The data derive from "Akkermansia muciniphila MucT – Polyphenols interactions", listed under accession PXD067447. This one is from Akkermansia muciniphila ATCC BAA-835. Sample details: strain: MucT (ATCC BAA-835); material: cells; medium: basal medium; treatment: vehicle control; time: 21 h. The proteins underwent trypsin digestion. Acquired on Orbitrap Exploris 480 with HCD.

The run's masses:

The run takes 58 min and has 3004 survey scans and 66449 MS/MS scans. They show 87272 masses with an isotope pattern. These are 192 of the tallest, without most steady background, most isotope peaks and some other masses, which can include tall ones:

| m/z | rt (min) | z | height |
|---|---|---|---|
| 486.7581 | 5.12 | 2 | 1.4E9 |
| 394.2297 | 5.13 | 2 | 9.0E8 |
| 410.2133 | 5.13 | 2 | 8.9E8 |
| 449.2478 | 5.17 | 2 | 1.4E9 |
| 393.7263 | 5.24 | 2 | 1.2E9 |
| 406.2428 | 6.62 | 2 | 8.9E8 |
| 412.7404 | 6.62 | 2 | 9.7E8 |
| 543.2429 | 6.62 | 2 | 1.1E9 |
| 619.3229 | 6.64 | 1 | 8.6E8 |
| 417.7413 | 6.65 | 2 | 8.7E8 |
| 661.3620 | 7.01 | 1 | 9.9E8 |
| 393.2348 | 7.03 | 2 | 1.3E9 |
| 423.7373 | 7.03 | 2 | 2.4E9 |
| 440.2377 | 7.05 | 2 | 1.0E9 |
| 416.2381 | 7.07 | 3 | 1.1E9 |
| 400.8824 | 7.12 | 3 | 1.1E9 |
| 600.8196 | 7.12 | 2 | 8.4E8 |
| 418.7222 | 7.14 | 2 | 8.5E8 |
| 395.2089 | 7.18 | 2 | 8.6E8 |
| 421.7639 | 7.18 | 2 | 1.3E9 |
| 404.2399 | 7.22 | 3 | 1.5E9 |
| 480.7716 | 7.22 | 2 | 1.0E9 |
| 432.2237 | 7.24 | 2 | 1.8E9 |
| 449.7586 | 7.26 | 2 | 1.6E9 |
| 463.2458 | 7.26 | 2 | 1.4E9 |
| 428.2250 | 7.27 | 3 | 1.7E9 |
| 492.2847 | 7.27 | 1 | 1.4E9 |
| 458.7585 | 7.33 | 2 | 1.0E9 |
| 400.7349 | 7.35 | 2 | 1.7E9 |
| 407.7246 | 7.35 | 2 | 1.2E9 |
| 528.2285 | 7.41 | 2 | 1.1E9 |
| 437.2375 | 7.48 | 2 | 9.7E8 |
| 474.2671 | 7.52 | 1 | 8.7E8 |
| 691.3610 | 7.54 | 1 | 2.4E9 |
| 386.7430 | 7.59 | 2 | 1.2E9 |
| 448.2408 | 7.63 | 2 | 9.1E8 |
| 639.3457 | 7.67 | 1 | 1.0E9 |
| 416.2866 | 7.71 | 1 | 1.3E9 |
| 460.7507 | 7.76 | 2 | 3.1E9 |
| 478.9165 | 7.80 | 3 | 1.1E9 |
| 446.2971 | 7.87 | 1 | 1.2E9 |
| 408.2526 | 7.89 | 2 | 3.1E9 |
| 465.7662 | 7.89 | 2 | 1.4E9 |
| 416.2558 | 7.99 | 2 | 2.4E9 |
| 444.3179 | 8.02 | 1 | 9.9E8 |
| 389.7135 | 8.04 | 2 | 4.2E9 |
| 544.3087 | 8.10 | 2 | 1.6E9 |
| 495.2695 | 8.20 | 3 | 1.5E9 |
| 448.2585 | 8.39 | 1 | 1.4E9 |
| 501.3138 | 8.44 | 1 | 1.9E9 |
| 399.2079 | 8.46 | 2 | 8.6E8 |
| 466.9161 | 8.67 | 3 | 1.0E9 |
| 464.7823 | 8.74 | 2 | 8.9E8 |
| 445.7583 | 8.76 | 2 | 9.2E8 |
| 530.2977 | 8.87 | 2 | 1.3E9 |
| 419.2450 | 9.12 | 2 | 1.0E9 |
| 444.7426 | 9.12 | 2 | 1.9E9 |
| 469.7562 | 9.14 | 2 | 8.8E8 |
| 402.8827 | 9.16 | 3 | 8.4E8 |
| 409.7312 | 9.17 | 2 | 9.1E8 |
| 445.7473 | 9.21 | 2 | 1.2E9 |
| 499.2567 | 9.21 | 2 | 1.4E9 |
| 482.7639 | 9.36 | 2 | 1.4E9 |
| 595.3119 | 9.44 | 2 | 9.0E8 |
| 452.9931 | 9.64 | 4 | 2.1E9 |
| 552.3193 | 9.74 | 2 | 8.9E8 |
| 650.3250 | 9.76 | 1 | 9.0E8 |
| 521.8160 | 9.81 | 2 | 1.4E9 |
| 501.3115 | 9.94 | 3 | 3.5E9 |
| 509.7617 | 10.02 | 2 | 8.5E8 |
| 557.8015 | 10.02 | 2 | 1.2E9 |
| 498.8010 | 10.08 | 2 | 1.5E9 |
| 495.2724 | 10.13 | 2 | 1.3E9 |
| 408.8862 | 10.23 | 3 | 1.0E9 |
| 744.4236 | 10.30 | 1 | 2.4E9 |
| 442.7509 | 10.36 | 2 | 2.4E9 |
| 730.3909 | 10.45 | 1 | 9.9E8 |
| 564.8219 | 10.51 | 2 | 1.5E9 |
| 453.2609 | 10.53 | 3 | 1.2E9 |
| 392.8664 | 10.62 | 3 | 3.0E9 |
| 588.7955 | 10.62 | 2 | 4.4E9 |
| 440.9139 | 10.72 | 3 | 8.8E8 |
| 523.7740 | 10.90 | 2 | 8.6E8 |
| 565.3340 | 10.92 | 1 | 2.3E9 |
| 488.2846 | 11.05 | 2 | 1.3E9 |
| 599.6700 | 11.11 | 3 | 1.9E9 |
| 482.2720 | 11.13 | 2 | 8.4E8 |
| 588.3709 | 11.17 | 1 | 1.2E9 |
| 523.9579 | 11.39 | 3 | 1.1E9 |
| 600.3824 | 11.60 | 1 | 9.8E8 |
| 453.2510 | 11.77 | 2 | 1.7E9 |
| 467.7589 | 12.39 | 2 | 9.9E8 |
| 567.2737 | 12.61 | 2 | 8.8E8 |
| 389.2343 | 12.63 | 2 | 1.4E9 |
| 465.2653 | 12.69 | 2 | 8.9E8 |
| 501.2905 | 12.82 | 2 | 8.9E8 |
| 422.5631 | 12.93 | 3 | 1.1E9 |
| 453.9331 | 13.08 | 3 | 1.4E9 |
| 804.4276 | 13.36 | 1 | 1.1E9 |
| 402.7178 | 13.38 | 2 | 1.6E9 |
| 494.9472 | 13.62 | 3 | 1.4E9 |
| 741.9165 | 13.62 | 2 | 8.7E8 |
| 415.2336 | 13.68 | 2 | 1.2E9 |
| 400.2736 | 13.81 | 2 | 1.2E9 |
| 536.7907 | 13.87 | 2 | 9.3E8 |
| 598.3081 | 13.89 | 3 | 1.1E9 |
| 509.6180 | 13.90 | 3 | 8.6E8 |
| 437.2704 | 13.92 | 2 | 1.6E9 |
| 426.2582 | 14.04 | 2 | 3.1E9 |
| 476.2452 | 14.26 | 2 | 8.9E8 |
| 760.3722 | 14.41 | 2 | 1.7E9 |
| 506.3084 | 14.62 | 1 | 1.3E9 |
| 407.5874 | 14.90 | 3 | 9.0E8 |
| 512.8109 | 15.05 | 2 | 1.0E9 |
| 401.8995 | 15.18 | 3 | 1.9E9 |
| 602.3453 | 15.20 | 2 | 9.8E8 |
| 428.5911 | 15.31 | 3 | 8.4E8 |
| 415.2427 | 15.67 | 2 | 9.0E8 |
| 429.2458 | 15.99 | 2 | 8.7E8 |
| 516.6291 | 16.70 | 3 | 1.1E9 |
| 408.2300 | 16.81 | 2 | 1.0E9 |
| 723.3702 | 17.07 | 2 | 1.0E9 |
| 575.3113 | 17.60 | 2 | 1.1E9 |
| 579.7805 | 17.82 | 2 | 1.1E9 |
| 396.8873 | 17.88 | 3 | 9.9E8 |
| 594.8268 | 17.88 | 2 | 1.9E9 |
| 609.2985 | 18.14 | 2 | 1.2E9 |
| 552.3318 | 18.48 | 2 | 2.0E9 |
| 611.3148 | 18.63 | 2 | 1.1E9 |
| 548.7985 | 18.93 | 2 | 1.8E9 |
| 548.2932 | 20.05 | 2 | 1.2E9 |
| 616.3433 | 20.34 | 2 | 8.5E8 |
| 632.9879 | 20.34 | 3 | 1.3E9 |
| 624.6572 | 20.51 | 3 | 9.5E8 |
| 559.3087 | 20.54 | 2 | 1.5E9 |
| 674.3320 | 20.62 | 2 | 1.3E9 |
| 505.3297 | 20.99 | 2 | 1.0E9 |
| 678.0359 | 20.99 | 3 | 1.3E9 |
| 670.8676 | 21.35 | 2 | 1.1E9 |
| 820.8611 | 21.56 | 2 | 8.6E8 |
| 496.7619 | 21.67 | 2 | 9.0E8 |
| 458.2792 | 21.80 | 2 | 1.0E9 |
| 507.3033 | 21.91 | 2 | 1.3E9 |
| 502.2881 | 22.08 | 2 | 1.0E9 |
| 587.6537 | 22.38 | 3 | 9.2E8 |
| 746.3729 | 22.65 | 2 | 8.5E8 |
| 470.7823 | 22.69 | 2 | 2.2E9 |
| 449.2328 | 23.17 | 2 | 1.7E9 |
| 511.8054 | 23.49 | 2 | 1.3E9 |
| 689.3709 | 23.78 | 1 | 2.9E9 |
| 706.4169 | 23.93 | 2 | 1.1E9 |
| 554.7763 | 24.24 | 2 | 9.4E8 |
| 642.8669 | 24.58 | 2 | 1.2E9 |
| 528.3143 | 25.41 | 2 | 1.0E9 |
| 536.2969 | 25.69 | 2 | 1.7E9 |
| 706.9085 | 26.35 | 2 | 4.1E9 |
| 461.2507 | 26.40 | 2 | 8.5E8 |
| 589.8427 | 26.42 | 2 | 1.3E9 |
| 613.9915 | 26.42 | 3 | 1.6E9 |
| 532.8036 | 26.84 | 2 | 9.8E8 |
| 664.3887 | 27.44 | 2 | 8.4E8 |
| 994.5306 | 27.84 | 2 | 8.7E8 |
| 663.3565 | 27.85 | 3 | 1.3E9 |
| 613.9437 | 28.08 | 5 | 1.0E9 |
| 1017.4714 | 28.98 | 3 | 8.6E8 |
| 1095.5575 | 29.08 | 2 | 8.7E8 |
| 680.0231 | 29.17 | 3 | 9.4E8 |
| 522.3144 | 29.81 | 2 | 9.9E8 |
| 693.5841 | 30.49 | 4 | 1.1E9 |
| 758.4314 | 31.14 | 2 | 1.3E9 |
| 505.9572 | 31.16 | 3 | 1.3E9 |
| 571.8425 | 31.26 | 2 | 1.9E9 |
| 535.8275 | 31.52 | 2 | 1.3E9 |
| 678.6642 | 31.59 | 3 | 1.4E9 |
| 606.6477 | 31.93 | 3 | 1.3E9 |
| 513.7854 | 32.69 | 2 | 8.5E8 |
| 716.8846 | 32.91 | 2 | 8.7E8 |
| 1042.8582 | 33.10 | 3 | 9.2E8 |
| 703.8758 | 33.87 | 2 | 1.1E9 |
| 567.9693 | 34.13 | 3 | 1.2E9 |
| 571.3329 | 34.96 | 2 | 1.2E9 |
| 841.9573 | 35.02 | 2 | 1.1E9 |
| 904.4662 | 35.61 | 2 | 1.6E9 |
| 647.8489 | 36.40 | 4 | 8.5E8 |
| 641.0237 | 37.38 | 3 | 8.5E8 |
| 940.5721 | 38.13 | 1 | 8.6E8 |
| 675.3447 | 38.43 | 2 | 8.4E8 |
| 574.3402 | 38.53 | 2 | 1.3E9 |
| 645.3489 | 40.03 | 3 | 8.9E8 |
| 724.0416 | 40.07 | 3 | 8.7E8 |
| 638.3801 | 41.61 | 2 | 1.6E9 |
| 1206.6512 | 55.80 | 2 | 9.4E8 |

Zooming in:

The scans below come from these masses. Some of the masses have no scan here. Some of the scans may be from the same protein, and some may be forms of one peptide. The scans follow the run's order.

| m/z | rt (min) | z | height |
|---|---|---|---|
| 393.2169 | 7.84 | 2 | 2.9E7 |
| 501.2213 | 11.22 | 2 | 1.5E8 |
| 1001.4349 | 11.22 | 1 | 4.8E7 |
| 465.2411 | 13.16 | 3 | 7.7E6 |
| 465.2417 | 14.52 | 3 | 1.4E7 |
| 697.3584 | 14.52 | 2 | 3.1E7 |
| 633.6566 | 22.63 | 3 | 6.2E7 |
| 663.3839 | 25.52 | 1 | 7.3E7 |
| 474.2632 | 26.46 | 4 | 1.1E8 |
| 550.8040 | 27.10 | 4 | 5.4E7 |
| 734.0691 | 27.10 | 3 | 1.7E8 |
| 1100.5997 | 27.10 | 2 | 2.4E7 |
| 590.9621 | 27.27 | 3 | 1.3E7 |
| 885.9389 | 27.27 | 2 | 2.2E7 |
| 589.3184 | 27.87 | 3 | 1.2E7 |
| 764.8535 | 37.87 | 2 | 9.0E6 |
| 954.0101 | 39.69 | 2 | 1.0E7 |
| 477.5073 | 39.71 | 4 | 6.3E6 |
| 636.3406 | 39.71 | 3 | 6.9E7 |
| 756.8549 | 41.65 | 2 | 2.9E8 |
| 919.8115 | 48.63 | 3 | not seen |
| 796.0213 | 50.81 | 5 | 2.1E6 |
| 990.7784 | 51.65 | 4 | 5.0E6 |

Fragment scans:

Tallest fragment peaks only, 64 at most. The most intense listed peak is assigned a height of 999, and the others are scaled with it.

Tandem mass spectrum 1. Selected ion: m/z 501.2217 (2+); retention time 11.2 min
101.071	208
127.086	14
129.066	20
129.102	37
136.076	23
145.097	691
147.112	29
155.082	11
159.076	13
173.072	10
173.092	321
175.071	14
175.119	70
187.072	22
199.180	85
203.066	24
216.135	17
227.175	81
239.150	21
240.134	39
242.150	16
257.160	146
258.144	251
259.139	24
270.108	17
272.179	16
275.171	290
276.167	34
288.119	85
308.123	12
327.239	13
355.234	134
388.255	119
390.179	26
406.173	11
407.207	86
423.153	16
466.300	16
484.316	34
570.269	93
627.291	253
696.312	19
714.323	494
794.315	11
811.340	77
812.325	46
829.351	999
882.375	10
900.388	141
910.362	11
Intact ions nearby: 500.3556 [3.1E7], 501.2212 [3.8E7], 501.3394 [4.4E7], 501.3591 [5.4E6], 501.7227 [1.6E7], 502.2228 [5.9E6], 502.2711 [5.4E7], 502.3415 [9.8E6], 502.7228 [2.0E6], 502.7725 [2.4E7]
Assignments: 175.119 is y1+ | 276.167 is y2+ | 407.207 is y3+ | 570.269 is y4+ | 627.291 is y5+ | 714.323 is y6+ | 829.351 is y7+ | 900.388 is y8+ | 173.092 is b2+ | 288.119 is b3+ | 259.139 is y2-NH3+ | 390.179 is y3-NH3+ | 696.312 is y6-H2O+ | 811.340 is y7-H2O+ | 812.325 is y7-NH3+ | 406.173 is y7-H2O++ | 882.375 is y8-H2O+ | 155.082 is b2-H2O+ | 270.108 is b3-H2O+ | 145.097 is a2+ | 159.076 is internal-AD-CO | 175.071 is internal-DS-CO | 187.072 is internal-AD | 203.066 is internal-DS | 308.123 is internal-SGY | 423.153 is internal-DSGY | 136.076 is imm(Y)
Peptide candidates:
- TADSGYMTR, probability 99%

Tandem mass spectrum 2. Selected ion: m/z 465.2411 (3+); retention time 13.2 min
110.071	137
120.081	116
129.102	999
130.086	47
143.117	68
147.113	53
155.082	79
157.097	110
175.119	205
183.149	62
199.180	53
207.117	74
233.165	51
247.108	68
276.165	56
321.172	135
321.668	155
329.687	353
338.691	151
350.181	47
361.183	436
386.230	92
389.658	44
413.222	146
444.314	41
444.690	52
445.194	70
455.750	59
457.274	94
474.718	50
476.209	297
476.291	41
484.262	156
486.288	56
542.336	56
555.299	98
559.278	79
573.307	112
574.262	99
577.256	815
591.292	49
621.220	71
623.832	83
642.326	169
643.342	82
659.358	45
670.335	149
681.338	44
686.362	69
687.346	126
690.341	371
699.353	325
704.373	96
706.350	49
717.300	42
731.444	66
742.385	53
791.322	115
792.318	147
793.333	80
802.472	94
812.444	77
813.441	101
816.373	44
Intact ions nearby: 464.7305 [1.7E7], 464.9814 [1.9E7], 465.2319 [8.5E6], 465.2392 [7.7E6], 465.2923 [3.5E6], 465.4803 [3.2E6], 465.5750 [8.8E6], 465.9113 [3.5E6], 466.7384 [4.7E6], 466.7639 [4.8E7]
Assignments: 175.119 is y1+ | 361.183 is y3+ | 476.209 is y4+ | 577.256 is y5+ | 690.341 is y6+ | 591.292 is b5+ | 704.373 is b6+ | 574.262 is b5-NH3+ | 686.362 is b6-H2O+ | 687.346 is b6-NH3+
Peptide candidates:
- QYKNGIITDGER, probability 99%
Further peaks fit a co-eluting peptide: GVCQHHDLGPLGSAAHTR (4+), giving 157.097 is b2+ | 276.165 is y2+ | 413.222 is y3+ | 484.262 is y4+ | 555.299 is y5+ | 642.326 is y6+ | 699.353 is y7+

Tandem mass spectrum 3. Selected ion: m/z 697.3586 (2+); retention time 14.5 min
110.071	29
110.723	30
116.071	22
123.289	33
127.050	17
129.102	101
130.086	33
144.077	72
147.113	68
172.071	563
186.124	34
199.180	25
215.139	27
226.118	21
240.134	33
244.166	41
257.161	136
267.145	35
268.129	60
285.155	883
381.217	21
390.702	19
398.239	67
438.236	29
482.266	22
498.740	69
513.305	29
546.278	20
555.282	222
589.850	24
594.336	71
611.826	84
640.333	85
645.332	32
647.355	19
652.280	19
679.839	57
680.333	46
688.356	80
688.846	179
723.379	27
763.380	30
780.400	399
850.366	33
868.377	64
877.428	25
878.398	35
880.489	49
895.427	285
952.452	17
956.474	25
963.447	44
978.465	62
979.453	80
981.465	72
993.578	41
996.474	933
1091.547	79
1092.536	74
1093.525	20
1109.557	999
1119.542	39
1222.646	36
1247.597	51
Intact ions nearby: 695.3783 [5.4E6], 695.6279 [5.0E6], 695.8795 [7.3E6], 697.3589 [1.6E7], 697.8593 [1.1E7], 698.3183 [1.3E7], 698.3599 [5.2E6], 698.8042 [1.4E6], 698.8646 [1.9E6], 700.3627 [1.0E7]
Assignments: 147.113 is y1+ | 438.236 is y3+ | 594.336 is y4+ | 723.379 is y5+ | 780.400 is y6+ | 390.702 is y6++ | 895.427 is y7+ | 996.474 is y8+ | 498.740 is y8++ | 1109.557 is y9+ | 555.282 is y9++ | 1222.646 is y10+ | 611.826 is y10++ | 640.333 is y11++ | 172.071 is b2+ | 285.155 is b3+ | 398.239 is b4+ | 956.474 is b9+ | 1119.542 is b10+ | 1247.597 is b11+ | 129.102 is y1-H2O+ | 130.086 is y1-NH3+ | 878.398 is y7-NH3+ | 978.465 is y8-H2O+ | 979.453 is y8-NH3+ | 1091.547 is y9-H2O+ | 1092.536 is y9-NH3+ | 546.278 is y9-H2O++ | 267.145 is b3-H2O+ | 268.129 is b3-NH3+ | 381.217 is b4-NH3+ | 482.266 is b5-NH3+ | 144.077 is a2+ | 257.161 is a3+ | 688.356 is prec-H2O++ | 688.846 is prec-NH3++ | 215.139 is internal-IT
Peptide candidates:
- NGIITDGERYQK, probability 99%

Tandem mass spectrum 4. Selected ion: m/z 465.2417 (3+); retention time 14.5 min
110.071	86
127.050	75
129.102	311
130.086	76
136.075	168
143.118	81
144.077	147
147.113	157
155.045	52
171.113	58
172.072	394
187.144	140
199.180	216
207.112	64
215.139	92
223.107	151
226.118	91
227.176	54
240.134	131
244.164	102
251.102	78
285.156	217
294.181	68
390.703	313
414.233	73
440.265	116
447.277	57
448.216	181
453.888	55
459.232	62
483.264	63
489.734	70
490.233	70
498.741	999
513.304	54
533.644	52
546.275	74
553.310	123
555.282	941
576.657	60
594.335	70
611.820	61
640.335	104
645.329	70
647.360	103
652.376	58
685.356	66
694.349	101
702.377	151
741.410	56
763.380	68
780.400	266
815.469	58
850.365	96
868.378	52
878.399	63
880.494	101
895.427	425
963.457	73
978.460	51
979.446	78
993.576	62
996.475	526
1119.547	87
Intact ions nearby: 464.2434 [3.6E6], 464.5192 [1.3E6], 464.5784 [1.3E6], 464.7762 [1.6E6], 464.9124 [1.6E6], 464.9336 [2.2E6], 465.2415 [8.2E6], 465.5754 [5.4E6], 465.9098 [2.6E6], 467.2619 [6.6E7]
Same neutral mass as scan 3, in a different charge state and at about the same time. Shared peaks include scan 3's y6+, y6++, y7+, y8+, y8++, y9++, y10++ and y11++.
Assignments: 147.113 is y1+ | 594.335 is y4+ | 780.400 is y6+ | 390.703 is y6++ | 895.427 is y7+ | 448.216 is y7++ | 996.475 is y8+ | 498.741 is y8++ | 555.282 is y9++ | 611.820 is y10++ | 640.335 is y11++ | 172.072 is b2+ | 285.156 is b3+ | 1119.547 is b10+ | 129.102 is y1-H2O+ | 130.086 is y1-NH3+ | 763.380 is y6-NH3+ | 878.399 is y7-NH3+ | 978.460 is y8-H2O+ | 979.446 is y8-NH3+ | 489.734 is y8-H2O++ | 546.275 is y9-H2O++ | 155.045 is b2-NH3+ | 144.077 is a2+ | 459.232 is prec-H2O+++ | 143.118 is internal-GI-CO | 171.113 is internal-GI | 187.144 is internal-IT-CO | 199.180 is internal-II-CO | 215.139 is internal-IT | 227.176 is internal-II | 136.075 is imm(Y) | 490.233 is y8-H2O++ 13C
Peptide candidates:
- NGIITDGERYQK, probability 99%

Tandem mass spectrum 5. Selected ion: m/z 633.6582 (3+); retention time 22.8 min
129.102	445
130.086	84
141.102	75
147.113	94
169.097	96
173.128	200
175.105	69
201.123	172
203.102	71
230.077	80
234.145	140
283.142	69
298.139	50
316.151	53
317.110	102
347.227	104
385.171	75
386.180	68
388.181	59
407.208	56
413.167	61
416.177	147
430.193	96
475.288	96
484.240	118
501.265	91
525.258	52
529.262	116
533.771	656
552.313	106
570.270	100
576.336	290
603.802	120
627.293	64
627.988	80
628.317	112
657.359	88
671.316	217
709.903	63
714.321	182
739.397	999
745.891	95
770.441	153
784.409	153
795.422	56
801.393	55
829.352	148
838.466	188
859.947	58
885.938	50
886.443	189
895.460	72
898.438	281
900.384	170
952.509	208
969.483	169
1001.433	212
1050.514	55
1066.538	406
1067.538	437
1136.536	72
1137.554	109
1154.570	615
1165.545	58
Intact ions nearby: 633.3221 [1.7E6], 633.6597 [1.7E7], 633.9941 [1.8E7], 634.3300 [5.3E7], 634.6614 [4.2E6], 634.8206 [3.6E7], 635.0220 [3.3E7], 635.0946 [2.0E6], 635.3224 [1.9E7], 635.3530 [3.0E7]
Compared with scan 1, the neutral mass is about 897.52 Da heavier. The peaks in common include scan 1's y3+, y4+, y5+, y6+, y7+ and y8+.
Assignments: 407.208 is y3+ | 570.270 is y4+ | 627.293 is y5+ | 714.321 is y6+ | 829.352 is y7+ | 900.384 is y8+ | 1001.433 is y9+ | 885.938 is y17++ | 657.359 is b7+ | 770.441 is b8+ | 169.097 is b2-NH3+ | 141.102 is b3-H2O++ | 627.988 is prec-NH3+++ | 628.317 is prec-NH3+++ 13C
Peptide candidates:
- KGLADTALKTADSGYMTR, probability 90%

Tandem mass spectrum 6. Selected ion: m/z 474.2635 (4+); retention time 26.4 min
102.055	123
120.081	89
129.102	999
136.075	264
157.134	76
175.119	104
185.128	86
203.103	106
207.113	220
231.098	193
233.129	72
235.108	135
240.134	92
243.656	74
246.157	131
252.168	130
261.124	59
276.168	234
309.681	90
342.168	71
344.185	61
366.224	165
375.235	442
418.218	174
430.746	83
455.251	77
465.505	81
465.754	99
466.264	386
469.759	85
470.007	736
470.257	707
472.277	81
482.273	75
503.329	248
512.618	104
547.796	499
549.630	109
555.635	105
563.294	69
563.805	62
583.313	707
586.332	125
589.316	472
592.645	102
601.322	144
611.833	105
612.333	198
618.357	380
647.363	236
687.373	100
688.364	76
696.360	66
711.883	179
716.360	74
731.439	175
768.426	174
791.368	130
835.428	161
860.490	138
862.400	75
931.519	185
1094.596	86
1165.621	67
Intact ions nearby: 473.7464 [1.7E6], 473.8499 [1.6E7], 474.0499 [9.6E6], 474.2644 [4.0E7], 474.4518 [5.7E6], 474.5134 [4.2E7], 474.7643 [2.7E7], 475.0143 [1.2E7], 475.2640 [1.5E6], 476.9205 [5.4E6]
Assignments: 175.119 is y1+ | 276.168 is y2+ | 375.235 is y3+ | 503.329 is y4+ | 252.168 is y4++ | 618.357 is y5+ | 309.681 is y5++ | 731.439 is y6+ | 366.224 is y6++ | 860.490 is y7+ | 430.746 is y7++ | 931.519 is y8+ | 466.264 is y8++ | 1094.596 is y9+ | 547.796 is y9++ | 1165.621 is y10+ | 583.313 is y10++ | 647.363 is y11++ | 711.883 is y12++ | 768.426 is y13++ | 512.618 is y13+++ | 555.635 is y14+++ | 589.316 is y15+++ | 472.277 is b4+ | 601.322 is b5+ | 696.360 is b12++ | 243.656 is y4-NH3++ | 342.168 is b3-NH3+ | 455.251 is b4-NH3+ | 469.759 is prec-H2O++++ | 470.007 is prec-NH3++++ | 203.103 is internal-TE-CO | 207.113 is internal-AY-CO | 231.098 is internal-TE | 235.108 is internal-AY | 102.055 is imm(E) | 136.075 is imm(Y) | 470.257 is prec-NH3++++ 13C
Peptide candidates:
- KTEIEKAYAELDKVTR, probability 99%

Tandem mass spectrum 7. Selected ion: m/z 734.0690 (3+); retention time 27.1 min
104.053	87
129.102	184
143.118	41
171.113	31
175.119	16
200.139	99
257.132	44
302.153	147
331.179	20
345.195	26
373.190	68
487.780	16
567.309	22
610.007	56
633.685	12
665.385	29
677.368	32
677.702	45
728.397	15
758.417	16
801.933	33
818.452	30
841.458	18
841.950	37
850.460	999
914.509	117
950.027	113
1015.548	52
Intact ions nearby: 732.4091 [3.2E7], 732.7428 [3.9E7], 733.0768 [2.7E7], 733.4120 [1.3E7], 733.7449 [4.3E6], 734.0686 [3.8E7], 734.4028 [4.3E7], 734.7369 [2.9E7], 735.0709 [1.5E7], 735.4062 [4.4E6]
Assignments: 175.119 is y1+ | 818.452 is y7+ | 487.780 is y8++ | 665.385 is y11++ | 758.417 is y13++ | 801.933 is y14++ | 850.460 is y15++ | 914.509 is y16++ | 950.027 is y17++ | 633.685 is y17+++ | 1015.548 is y18++ | 677.368 is y18+++ | 171.113 is b2+ | 302.153 is b3+ | 373.190 is b4+ | 841.458 is y15-H2O++ | 841.950 is y15-NH3++ | 143.118 is a2+ | 345.195 is a4+ | 728.397 is prec-NH3+++ | 200.139 is internal-AK | 331.179 is internal-MAK | 104.053 is imm(M) | 677.702 is y18+++ 13C
Peptide candidates:
- GLMAKPSGEIIERPITANFR, probability 99%

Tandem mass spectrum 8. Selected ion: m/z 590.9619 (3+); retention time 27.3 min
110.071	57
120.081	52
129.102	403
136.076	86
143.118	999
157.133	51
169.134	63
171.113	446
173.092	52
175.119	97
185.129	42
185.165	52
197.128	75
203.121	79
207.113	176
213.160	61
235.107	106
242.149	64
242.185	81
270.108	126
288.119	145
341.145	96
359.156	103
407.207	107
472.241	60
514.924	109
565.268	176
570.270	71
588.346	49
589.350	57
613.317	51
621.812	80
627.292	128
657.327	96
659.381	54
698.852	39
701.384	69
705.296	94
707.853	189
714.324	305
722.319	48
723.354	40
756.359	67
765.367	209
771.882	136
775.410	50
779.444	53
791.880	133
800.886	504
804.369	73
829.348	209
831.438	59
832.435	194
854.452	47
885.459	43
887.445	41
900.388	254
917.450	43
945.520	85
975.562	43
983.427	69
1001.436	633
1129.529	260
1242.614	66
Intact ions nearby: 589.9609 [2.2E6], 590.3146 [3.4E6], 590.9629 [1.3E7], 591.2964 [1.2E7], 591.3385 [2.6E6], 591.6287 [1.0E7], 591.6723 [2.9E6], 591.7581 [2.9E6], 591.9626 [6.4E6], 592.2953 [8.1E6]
Relative to scan 5, the neutral mass is about 128.09 Da lighter. The peaks in common include that scan's y3+, y4+, y5+, y6+, y7+, y8+ and y9+.
Assignments: 175.119 is y1+ | 407.207 is y3+ | 570.270 is y4+ | 627.292 is y5+ | 714.324 is y6+ | 829.348 is y7+ | 900.388 is y8+ | 1001.436 is y9+ | 1129.529 is y10+ | 565.268 is y10++ | 1242.614 is y11+ | 621.812 is y11++ | 657.327 is y12++ | 707.853 is y13++ | 765.367 is y14++ | 800.886 is y15++ | 171.113 is b2+ | 242.149 is b3+ | 983.427 is y9-H2O+ | 698.852 is y13-H2O++ | 756.359 is y14-H2O++ | 791.880 is y15-H2O++ | 143.118 is a2+ | 157.133 is internal-LA-CO | 173.092 is internal-TA | 185.129 is internal-LA | 242.185 is internal-LK | 270.108 is internal-ADT-H2O | 288.119 is internal-ADT | 359.156 is internal-ADTA | 136.076 is imm(Y)
Peptide candidates:
- GLADTALKTADSGYMTR, probability 99%

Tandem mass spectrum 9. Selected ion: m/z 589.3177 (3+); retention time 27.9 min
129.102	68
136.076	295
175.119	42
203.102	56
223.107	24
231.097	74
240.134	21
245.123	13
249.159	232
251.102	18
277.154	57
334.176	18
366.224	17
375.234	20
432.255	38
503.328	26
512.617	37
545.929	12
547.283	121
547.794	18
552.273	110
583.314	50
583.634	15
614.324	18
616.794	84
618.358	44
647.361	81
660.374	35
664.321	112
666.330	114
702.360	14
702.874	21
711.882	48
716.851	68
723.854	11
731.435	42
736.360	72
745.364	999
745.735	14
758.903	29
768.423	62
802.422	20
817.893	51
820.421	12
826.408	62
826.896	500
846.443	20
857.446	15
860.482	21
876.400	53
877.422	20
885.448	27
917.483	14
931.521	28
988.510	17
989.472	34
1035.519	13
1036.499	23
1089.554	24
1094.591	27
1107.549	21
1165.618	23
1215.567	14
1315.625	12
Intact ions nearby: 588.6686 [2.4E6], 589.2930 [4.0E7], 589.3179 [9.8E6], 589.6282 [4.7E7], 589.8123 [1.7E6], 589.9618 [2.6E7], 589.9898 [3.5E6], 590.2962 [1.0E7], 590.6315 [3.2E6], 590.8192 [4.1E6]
Compared with scan 6, this peptide measures about 128.09 Da lighter. Shared peaks include that scan's y9+, y9++, y10+, y10++, y11++, y12++, y13++ and y13+++.
Assignments: 175.119 is y1+ | 375.234 is y3+ | 503.328 is y4+ | 618.358 is y5+ | 731.435 is y6+ | 366.224 is y6++ | 860.482 is y7+ | 931.521 is y8+ | 1094.591 is y9+ | 547.794 is y9++ | 1165.618 is y10+ | 583.314 is y10++ | 647.361 is y11++ | 711.882 is y12++ | 768.423 is y13++ | 512.617 is y13+++ | 231.097 is b2+ | 702.874 is y12-H2O++ | 203.102 is a2+ | 583.634 is prec-NH3+++ | 136.076 is imm(Y)
Peptide candidates:
- TEIEKAYAELDKVTR, probability 99%

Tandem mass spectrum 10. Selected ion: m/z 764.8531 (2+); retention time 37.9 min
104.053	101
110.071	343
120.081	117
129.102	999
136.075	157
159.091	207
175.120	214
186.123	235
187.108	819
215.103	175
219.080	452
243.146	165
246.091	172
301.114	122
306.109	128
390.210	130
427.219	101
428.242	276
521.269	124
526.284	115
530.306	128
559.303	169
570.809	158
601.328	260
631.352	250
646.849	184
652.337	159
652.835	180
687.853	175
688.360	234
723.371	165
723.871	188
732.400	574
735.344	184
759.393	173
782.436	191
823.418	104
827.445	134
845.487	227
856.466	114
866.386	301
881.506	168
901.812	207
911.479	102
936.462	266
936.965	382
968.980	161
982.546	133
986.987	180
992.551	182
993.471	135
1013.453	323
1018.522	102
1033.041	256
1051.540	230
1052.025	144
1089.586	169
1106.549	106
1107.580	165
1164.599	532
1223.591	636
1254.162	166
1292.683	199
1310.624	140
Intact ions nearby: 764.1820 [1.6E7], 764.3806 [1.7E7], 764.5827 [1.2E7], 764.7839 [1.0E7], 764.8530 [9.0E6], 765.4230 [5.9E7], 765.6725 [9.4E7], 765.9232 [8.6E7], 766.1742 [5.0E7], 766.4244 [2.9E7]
Assignments: 175.120 is y1+ | 390.210 is y4+ | 735.344 is y7+ | 866.386 is y8+ | 1013.453 is y9+ | 1223.591 is y11+ | 1310.624 is y12+ | 219.080 is b2+ | 306.109 is b3+ | 104.053 is imm(M) | 120.081 is imm(F)
Peptide candidates:
- M(ox)ASPLFMMVDSGAR, probability 99%

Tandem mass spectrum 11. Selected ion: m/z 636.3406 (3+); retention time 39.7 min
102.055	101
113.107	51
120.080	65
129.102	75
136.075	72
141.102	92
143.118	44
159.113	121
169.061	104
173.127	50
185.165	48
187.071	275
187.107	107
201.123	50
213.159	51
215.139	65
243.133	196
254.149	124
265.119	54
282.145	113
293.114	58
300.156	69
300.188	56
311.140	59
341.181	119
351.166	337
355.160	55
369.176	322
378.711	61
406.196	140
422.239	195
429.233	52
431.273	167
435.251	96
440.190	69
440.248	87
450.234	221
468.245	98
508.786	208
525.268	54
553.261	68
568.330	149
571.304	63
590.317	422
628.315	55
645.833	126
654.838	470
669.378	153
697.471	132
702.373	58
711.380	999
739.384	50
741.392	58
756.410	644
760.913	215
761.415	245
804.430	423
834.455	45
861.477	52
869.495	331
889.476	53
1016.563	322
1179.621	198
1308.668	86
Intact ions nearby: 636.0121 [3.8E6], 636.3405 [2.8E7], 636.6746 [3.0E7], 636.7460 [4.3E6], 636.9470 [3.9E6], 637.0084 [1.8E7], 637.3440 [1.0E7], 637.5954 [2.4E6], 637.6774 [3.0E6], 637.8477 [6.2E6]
Assignments: 431.273 is y4+ | 568.330 is y5+ | 669.378 is y6+ | 756.410 is y7+ | 378.711 is y7++ | 869.495 is y8+ | 435.251 is y8++ | 1016.563 is y9+ | 508.786 is y9++ | 1179.621 is y10+ | 590.317 is y10++ | 1308.668 is y11+ | 654.838 is y11++ | 711.380 is y12++ | 760.913 is y13++ | 804.430 is y14++ | 889.476 is y16++ | 187.071 is b2+ | 300.156 is b3+ | 129.102 is y1-H2O+ | 739.384 is y7-NH3+ | 645.833 is y11-H2O++ | 702.373 is y12-H2O++ | 169.061 is b2-H2O+ | 282.145 is b3-H2O+ | 369.176 is b4-H2O+ | 468.245 is b5-H2O+ | 102.055 is a1+ | 159.113 is internal-SV-CO | 173.127 is internal-LS-CO | 185.165 is internal-VL-CO | 187.107 is internal-SV | 201.123 is internal-LS | 213.159 is internal-VL | 215.139 is internal-LE-CO | 243.133 is internal-LE | 265.119 is internal-EY-CO | 293.114 is internal-EY | 311.140 is internal-YF | 406.196 is internal-LEY | 429.233 is internal-SVLE | 120.080 is imm(F) | 136.075 is imm(Y) | 761.415 is y13++ 13C
Peptide candidates:
- EGLSVLEYFISTHGARK, probability 99%

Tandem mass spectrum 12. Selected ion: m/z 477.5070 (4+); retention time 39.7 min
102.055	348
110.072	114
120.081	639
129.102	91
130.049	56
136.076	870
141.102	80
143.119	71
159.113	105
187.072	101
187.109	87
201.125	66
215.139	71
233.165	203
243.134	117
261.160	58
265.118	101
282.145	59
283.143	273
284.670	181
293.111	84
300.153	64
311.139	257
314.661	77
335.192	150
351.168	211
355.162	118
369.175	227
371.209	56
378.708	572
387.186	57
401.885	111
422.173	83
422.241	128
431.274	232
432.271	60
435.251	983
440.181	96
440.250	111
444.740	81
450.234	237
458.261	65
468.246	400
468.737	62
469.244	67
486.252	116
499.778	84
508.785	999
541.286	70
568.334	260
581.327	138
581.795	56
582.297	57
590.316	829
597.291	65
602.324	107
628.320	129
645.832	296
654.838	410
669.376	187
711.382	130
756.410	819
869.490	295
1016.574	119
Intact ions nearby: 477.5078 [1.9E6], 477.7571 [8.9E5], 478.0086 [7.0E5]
Same neutral mass as scan 11, at another charge and at about the same time. Recurring here: scan 11's y7++, y8+, y8++, y9+, y9++, y10++, y11++ and y12++.
Assignments: 431.274 is y4+ | 568.334 is y5+ | 284.670 is y5++ | 669.376 is y6+ | 335.192 is y6++ | 756.410 is y7+ | 378.708 is y7++ | 869.490 is y8+ | 435.251 is y8++ | 1016.574 is y9+ | 508.785 is y9++ | 590.316 is y10++ | 654.838 is y11++ | 711.382 is y12++ | 187.072 is b2+ | 300.153 is b3+ | 387.186 is b4+ | 486.252 is b5+ | 129.102 is y1-H2O+ | 499.778 is y9-H2O++ | 581.795 is y10-NH3++ | 645.832 is y11-H2O++ | 282.145 is b3-H2O+ | 369.175 is b4-H2O+ | 468.246 is b5-H2O+ | 581.327 is b6-H2O+ | 102.055 is a1+ | 458.261 is a5+ | 159.113 is internal-SV-CO | 187.109 is internal-SV | 201.125 is internal-LS | 215.139 is internal-LE-CO | 233.165 is internal-FI-CO | 243.134 is internal-LE | 261.160 is internal-FI | 265.118 is internal-EY-CO | 283.143 is internal-YF-CO | 293.111 is internal-EY | 311.139 is internal-YF | 422.173 is internal-EYF-H2O | 440.181 is internal-EYF | 110.072 is imm(H) | 120.081 is imm(F) | 136.076 is imm(Y) | 582.297 is y10-NH3++ 13C
Peptide candidates:
- EGLSVLEYFISTHGARK, probability 99%

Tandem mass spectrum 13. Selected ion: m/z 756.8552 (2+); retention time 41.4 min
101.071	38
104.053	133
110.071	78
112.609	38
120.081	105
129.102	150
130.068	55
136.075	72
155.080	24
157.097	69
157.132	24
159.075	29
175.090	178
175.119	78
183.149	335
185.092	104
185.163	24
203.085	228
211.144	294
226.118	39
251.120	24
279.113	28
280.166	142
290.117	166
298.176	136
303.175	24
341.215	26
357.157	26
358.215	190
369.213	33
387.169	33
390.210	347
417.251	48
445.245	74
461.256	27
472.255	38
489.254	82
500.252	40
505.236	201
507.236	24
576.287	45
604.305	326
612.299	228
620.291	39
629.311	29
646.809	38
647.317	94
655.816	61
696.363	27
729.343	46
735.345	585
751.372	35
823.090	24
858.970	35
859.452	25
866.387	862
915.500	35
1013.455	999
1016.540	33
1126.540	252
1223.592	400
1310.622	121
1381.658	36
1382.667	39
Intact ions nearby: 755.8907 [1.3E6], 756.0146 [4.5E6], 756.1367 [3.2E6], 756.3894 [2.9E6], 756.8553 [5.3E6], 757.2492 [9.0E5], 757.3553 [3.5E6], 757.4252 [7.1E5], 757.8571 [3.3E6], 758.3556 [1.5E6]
Against scan 10, this peptide measures about 16.00 Da lighter. The peaks in common include scan 10's y1+, y4+, y7+, y8+, y9+, y11+ and y12+. Shifted by that mass: scan 10's b2+ to 203.085, b3+ to 290.117.
Assignments: 175.119 is y1+ | 303.175 is y3+ | 390.210 is y4+ | 505.236 is y5+ | 604.305 is y6+ | 735.345 is y7+ | 866.387 is y8+ | 1013.455 is y9+ | 507.236 is y9++ | 1126.540 is y10+ | 1223.592 is y11+ | 612.299 is y11++ | 1310.622 is y12+ | 655.816 is y12++ | 1381.658 is y13+ | 203.085 is b2+ | 290.117 is b3+ | 387.169 is b4+ | 500.252 is b5+ | 647.317 is b6+ | 646.809 is y12-H2O++ | 629.311 is b6-H2O+ | 175.090 is a2+ | 157.097 is internal-SP-CO | 159.075 is internal-AS | 183.149 is internal-PL-CO | 185.092 is internal-SP | 211.144 is internal-PL | 280.166 is internal-SPL-H2O | 298.176 is internal-SPL | 358.215 is internal-PLF | 369.213 is internal-ASPL | 445.245 is internal-SPLF | 489.254 is internal-PLFM | 620.291 is internal-PLFMM | 104.053 is imm(M) | 120.081 is imm(F) | 1382.667 is y13+ 13C
Peptide candidates:
- MASPLFMMVDSGAR, probability 99%

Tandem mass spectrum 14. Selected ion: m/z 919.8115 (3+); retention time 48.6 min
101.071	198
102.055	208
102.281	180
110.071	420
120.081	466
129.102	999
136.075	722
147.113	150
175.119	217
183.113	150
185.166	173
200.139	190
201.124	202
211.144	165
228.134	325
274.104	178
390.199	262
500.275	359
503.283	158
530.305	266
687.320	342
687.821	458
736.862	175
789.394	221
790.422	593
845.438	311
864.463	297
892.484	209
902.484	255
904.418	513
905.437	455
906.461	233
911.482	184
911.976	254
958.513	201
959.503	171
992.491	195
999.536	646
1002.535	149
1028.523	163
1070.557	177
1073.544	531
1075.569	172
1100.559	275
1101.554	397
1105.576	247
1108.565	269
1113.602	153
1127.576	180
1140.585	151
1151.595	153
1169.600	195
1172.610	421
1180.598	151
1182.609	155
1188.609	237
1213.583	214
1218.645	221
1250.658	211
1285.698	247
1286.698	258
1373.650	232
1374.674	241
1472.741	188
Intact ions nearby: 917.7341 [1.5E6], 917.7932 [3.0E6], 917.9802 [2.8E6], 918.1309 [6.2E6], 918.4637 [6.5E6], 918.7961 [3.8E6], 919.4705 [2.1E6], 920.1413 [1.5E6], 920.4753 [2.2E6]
Assignments: 147.113 is y1+ | 390.199 is y3+ | 503.283 is y4+ | 845.438 is y7+ | 958.513 is y8+ | 1073.544 is y9+ | 1172.610 is y10+ | 1285.698 is y11+ | 789.394 is b7+ | 904.418 is b8+ | 1100.559 is b10+ | 1373.650 is b13+ | 687.320 is b13++ | 736.862 is b14++ | 129.102 is y1-H2O+ | 274.104 is internal-SGE | 102.055 is imm(E) | 687.821 is b13++ 13C | 1286.698 is y11+ 13C
Peptide candidates:
- TSCERIVDPVSGEVIVDINDLINEK, probability 90%

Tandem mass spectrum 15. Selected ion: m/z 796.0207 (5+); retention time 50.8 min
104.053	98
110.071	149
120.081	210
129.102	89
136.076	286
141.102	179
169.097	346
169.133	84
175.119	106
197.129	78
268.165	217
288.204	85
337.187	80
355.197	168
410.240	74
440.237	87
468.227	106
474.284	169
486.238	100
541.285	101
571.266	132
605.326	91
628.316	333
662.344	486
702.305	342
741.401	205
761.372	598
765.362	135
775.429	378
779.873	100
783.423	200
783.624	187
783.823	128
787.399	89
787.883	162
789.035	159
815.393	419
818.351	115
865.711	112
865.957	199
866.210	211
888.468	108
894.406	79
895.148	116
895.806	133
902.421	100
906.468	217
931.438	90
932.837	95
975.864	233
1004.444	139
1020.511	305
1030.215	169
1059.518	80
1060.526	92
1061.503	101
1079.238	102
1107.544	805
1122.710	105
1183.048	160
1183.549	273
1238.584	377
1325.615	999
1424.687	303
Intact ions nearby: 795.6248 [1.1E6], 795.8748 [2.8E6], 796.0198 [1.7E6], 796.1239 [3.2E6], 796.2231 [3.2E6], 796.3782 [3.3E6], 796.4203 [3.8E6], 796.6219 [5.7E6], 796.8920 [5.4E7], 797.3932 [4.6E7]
Assignments: 175.119 is y1+ | 440.237 is y4+ | 541.285 is y5+ | 628.316 is y6+ | 741.401 is y7+ | 888.468 is y8+ | 895.148 is b25+++ | 932.837 is b26+++ | 975.864 is b27+++ | 1030.215 is b28+++ | 1079.238 is b29+++ | 104.053 is imm(M) | 110.071 is imm(H) | 120.081 is imm(F) | 136.076 is imm(Y)
Peptide candidates:
- GLM(ox)AKPSGEIIERPITANFREGLSVLEYFISTHGAR, probability 90%
Further peaks fit a co-eluting peptide: APVSMSNMLGMWLR (2+), giving 169.097 is b2+ | 268.165 is b3+ | 288.204 is y2+ | 355.197 is b4+ | 474.284 is y3+ | 486.238 is b5+ | 605.326 is y4+ | 662.344 is y5+ | 775.429 is y6+ | 818.351 is b8+ | 906.468 is y7+ | 931.438 is b9+ | 1020.511 is y8+ | 1107.544 is y9+ | 1238.584 is y10+ | 1325.615 is y11+ | 1424.687 is y12+

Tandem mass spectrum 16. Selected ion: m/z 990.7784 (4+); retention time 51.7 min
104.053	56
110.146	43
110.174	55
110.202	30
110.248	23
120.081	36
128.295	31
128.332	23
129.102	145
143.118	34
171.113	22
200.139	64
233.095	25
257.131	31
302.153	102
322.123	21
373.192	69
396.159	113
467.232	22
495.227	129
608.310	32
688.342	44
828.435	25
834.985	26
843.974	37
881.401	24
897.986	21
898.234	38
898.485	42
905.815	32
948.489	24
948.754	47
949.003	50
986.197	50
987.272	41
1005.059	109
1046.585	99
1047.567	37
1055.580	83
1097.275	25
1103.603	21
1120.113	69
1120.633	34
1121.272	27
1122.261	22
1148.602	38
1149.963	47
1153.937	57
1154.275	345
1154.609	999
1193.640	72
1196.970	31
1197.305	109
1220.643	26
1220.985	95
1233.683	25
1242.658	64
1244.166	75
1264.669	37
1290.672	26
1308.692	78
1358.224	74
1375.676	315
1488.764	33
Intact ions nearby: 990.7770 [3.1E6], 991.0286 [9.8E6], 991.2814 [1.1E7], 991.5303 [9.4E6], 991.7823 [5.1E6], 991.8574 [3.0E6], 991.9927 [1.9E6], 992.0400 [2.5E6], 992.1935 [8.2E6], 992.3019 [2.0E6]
Relative to scan 7, the neutral mass is about 1759.90 Da heavier. Shared peaks include scan 7's b2+, b3+ and b4+.
Assignments: 1153.937 is y31+++ | 171.113 is b2+ | 302.153 is b3+ | 373.192 is b4+ | 143.118 is a2+ | 104.053 is imm(M) | 120.081 is imm(F)
Peptide candidates:
- GLMAKPSGEIIERPITANFREGLSVLEYFISTHGAR, probability 60%

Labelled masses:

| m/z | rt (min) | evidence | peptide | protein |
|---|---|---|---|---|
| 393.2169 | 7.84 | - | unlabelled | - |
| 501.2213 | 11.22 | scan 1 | TADSGYMTR | rpoC |
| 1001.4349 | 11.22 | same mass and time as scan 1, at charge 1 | TADSGYMTR | rpoC |
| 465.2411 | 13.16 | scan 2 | QYKNGIITDGER | rpoC |
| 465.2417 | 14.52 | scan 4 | NGIITDGERYQK | rpoC |
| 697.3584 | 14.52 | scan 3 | NGIITDGERYQK | rpoC |
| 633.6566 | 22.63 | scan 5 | KGLADTALKTADSGYMTR | rpoC |
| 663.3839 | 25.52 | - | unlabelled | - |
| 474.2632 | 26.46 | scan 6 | KTEIEKAYAELDKVTR | rpoC |
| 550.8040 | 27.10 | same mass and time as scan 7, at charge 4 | GLMAKPSGEIIERPITANFR | rpoC |
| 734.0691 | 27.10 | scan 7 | GLMAKPSGEIIERPITANFR | rpoC |
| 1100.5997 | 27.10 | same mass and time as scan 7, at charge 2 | GLMAKPSGEIIERPITANFR | rpoC |
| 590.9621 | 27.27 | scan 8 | GLADTALKTADSGYMTR | rpoC |
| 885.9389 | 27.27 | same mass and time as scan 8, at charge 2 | GLADTALKTADSGYMTR | rpoC |
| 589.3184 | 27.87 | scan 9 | TEIEKAYAELDKVTR | rpoC |
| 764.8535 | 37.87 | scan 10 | M(ox)ASPLFMMVDSGAR | rpoC |
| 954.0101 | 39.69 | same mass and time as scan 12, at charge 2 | EGLSVLEYFISTHGARK | rpoC |
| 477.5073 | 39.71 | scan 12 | EGLSVLEYFISTHGARK | rpoC |
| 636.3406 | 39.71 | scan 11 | EGLSVLEYFISTHGARK | rpoC |
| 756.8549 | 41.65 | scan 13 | MASPLFMMVDSGAR | rpoC |
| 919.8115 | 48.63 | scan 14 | TSCERIVDPVSGEVIVDINDLINEK | rpoC |
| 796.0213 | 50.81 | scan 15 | GLM(ox)AKPSGEIIERPITANFREGLSVLEYFISTHGAR | rpoC |
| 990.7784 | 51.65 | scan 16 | GLMAKPSGEIIERPITANFREGLSVLEYFISTHGAR (uncertain) | rpoC, if the peptide is right |

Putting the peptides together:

- Scans 1, 2, 3, 4, 5, 6, 7, 8, 9, 10, 11, 12, 13, 14 and 15: 12 peptides of DNA-directed RNA polymerase subunit beta' (rpoC, B2UQY1). These scans cover residues 662-692, 720-733, 747-800 and 845-869 of its 1398 residues. Scan 16 may belong here too.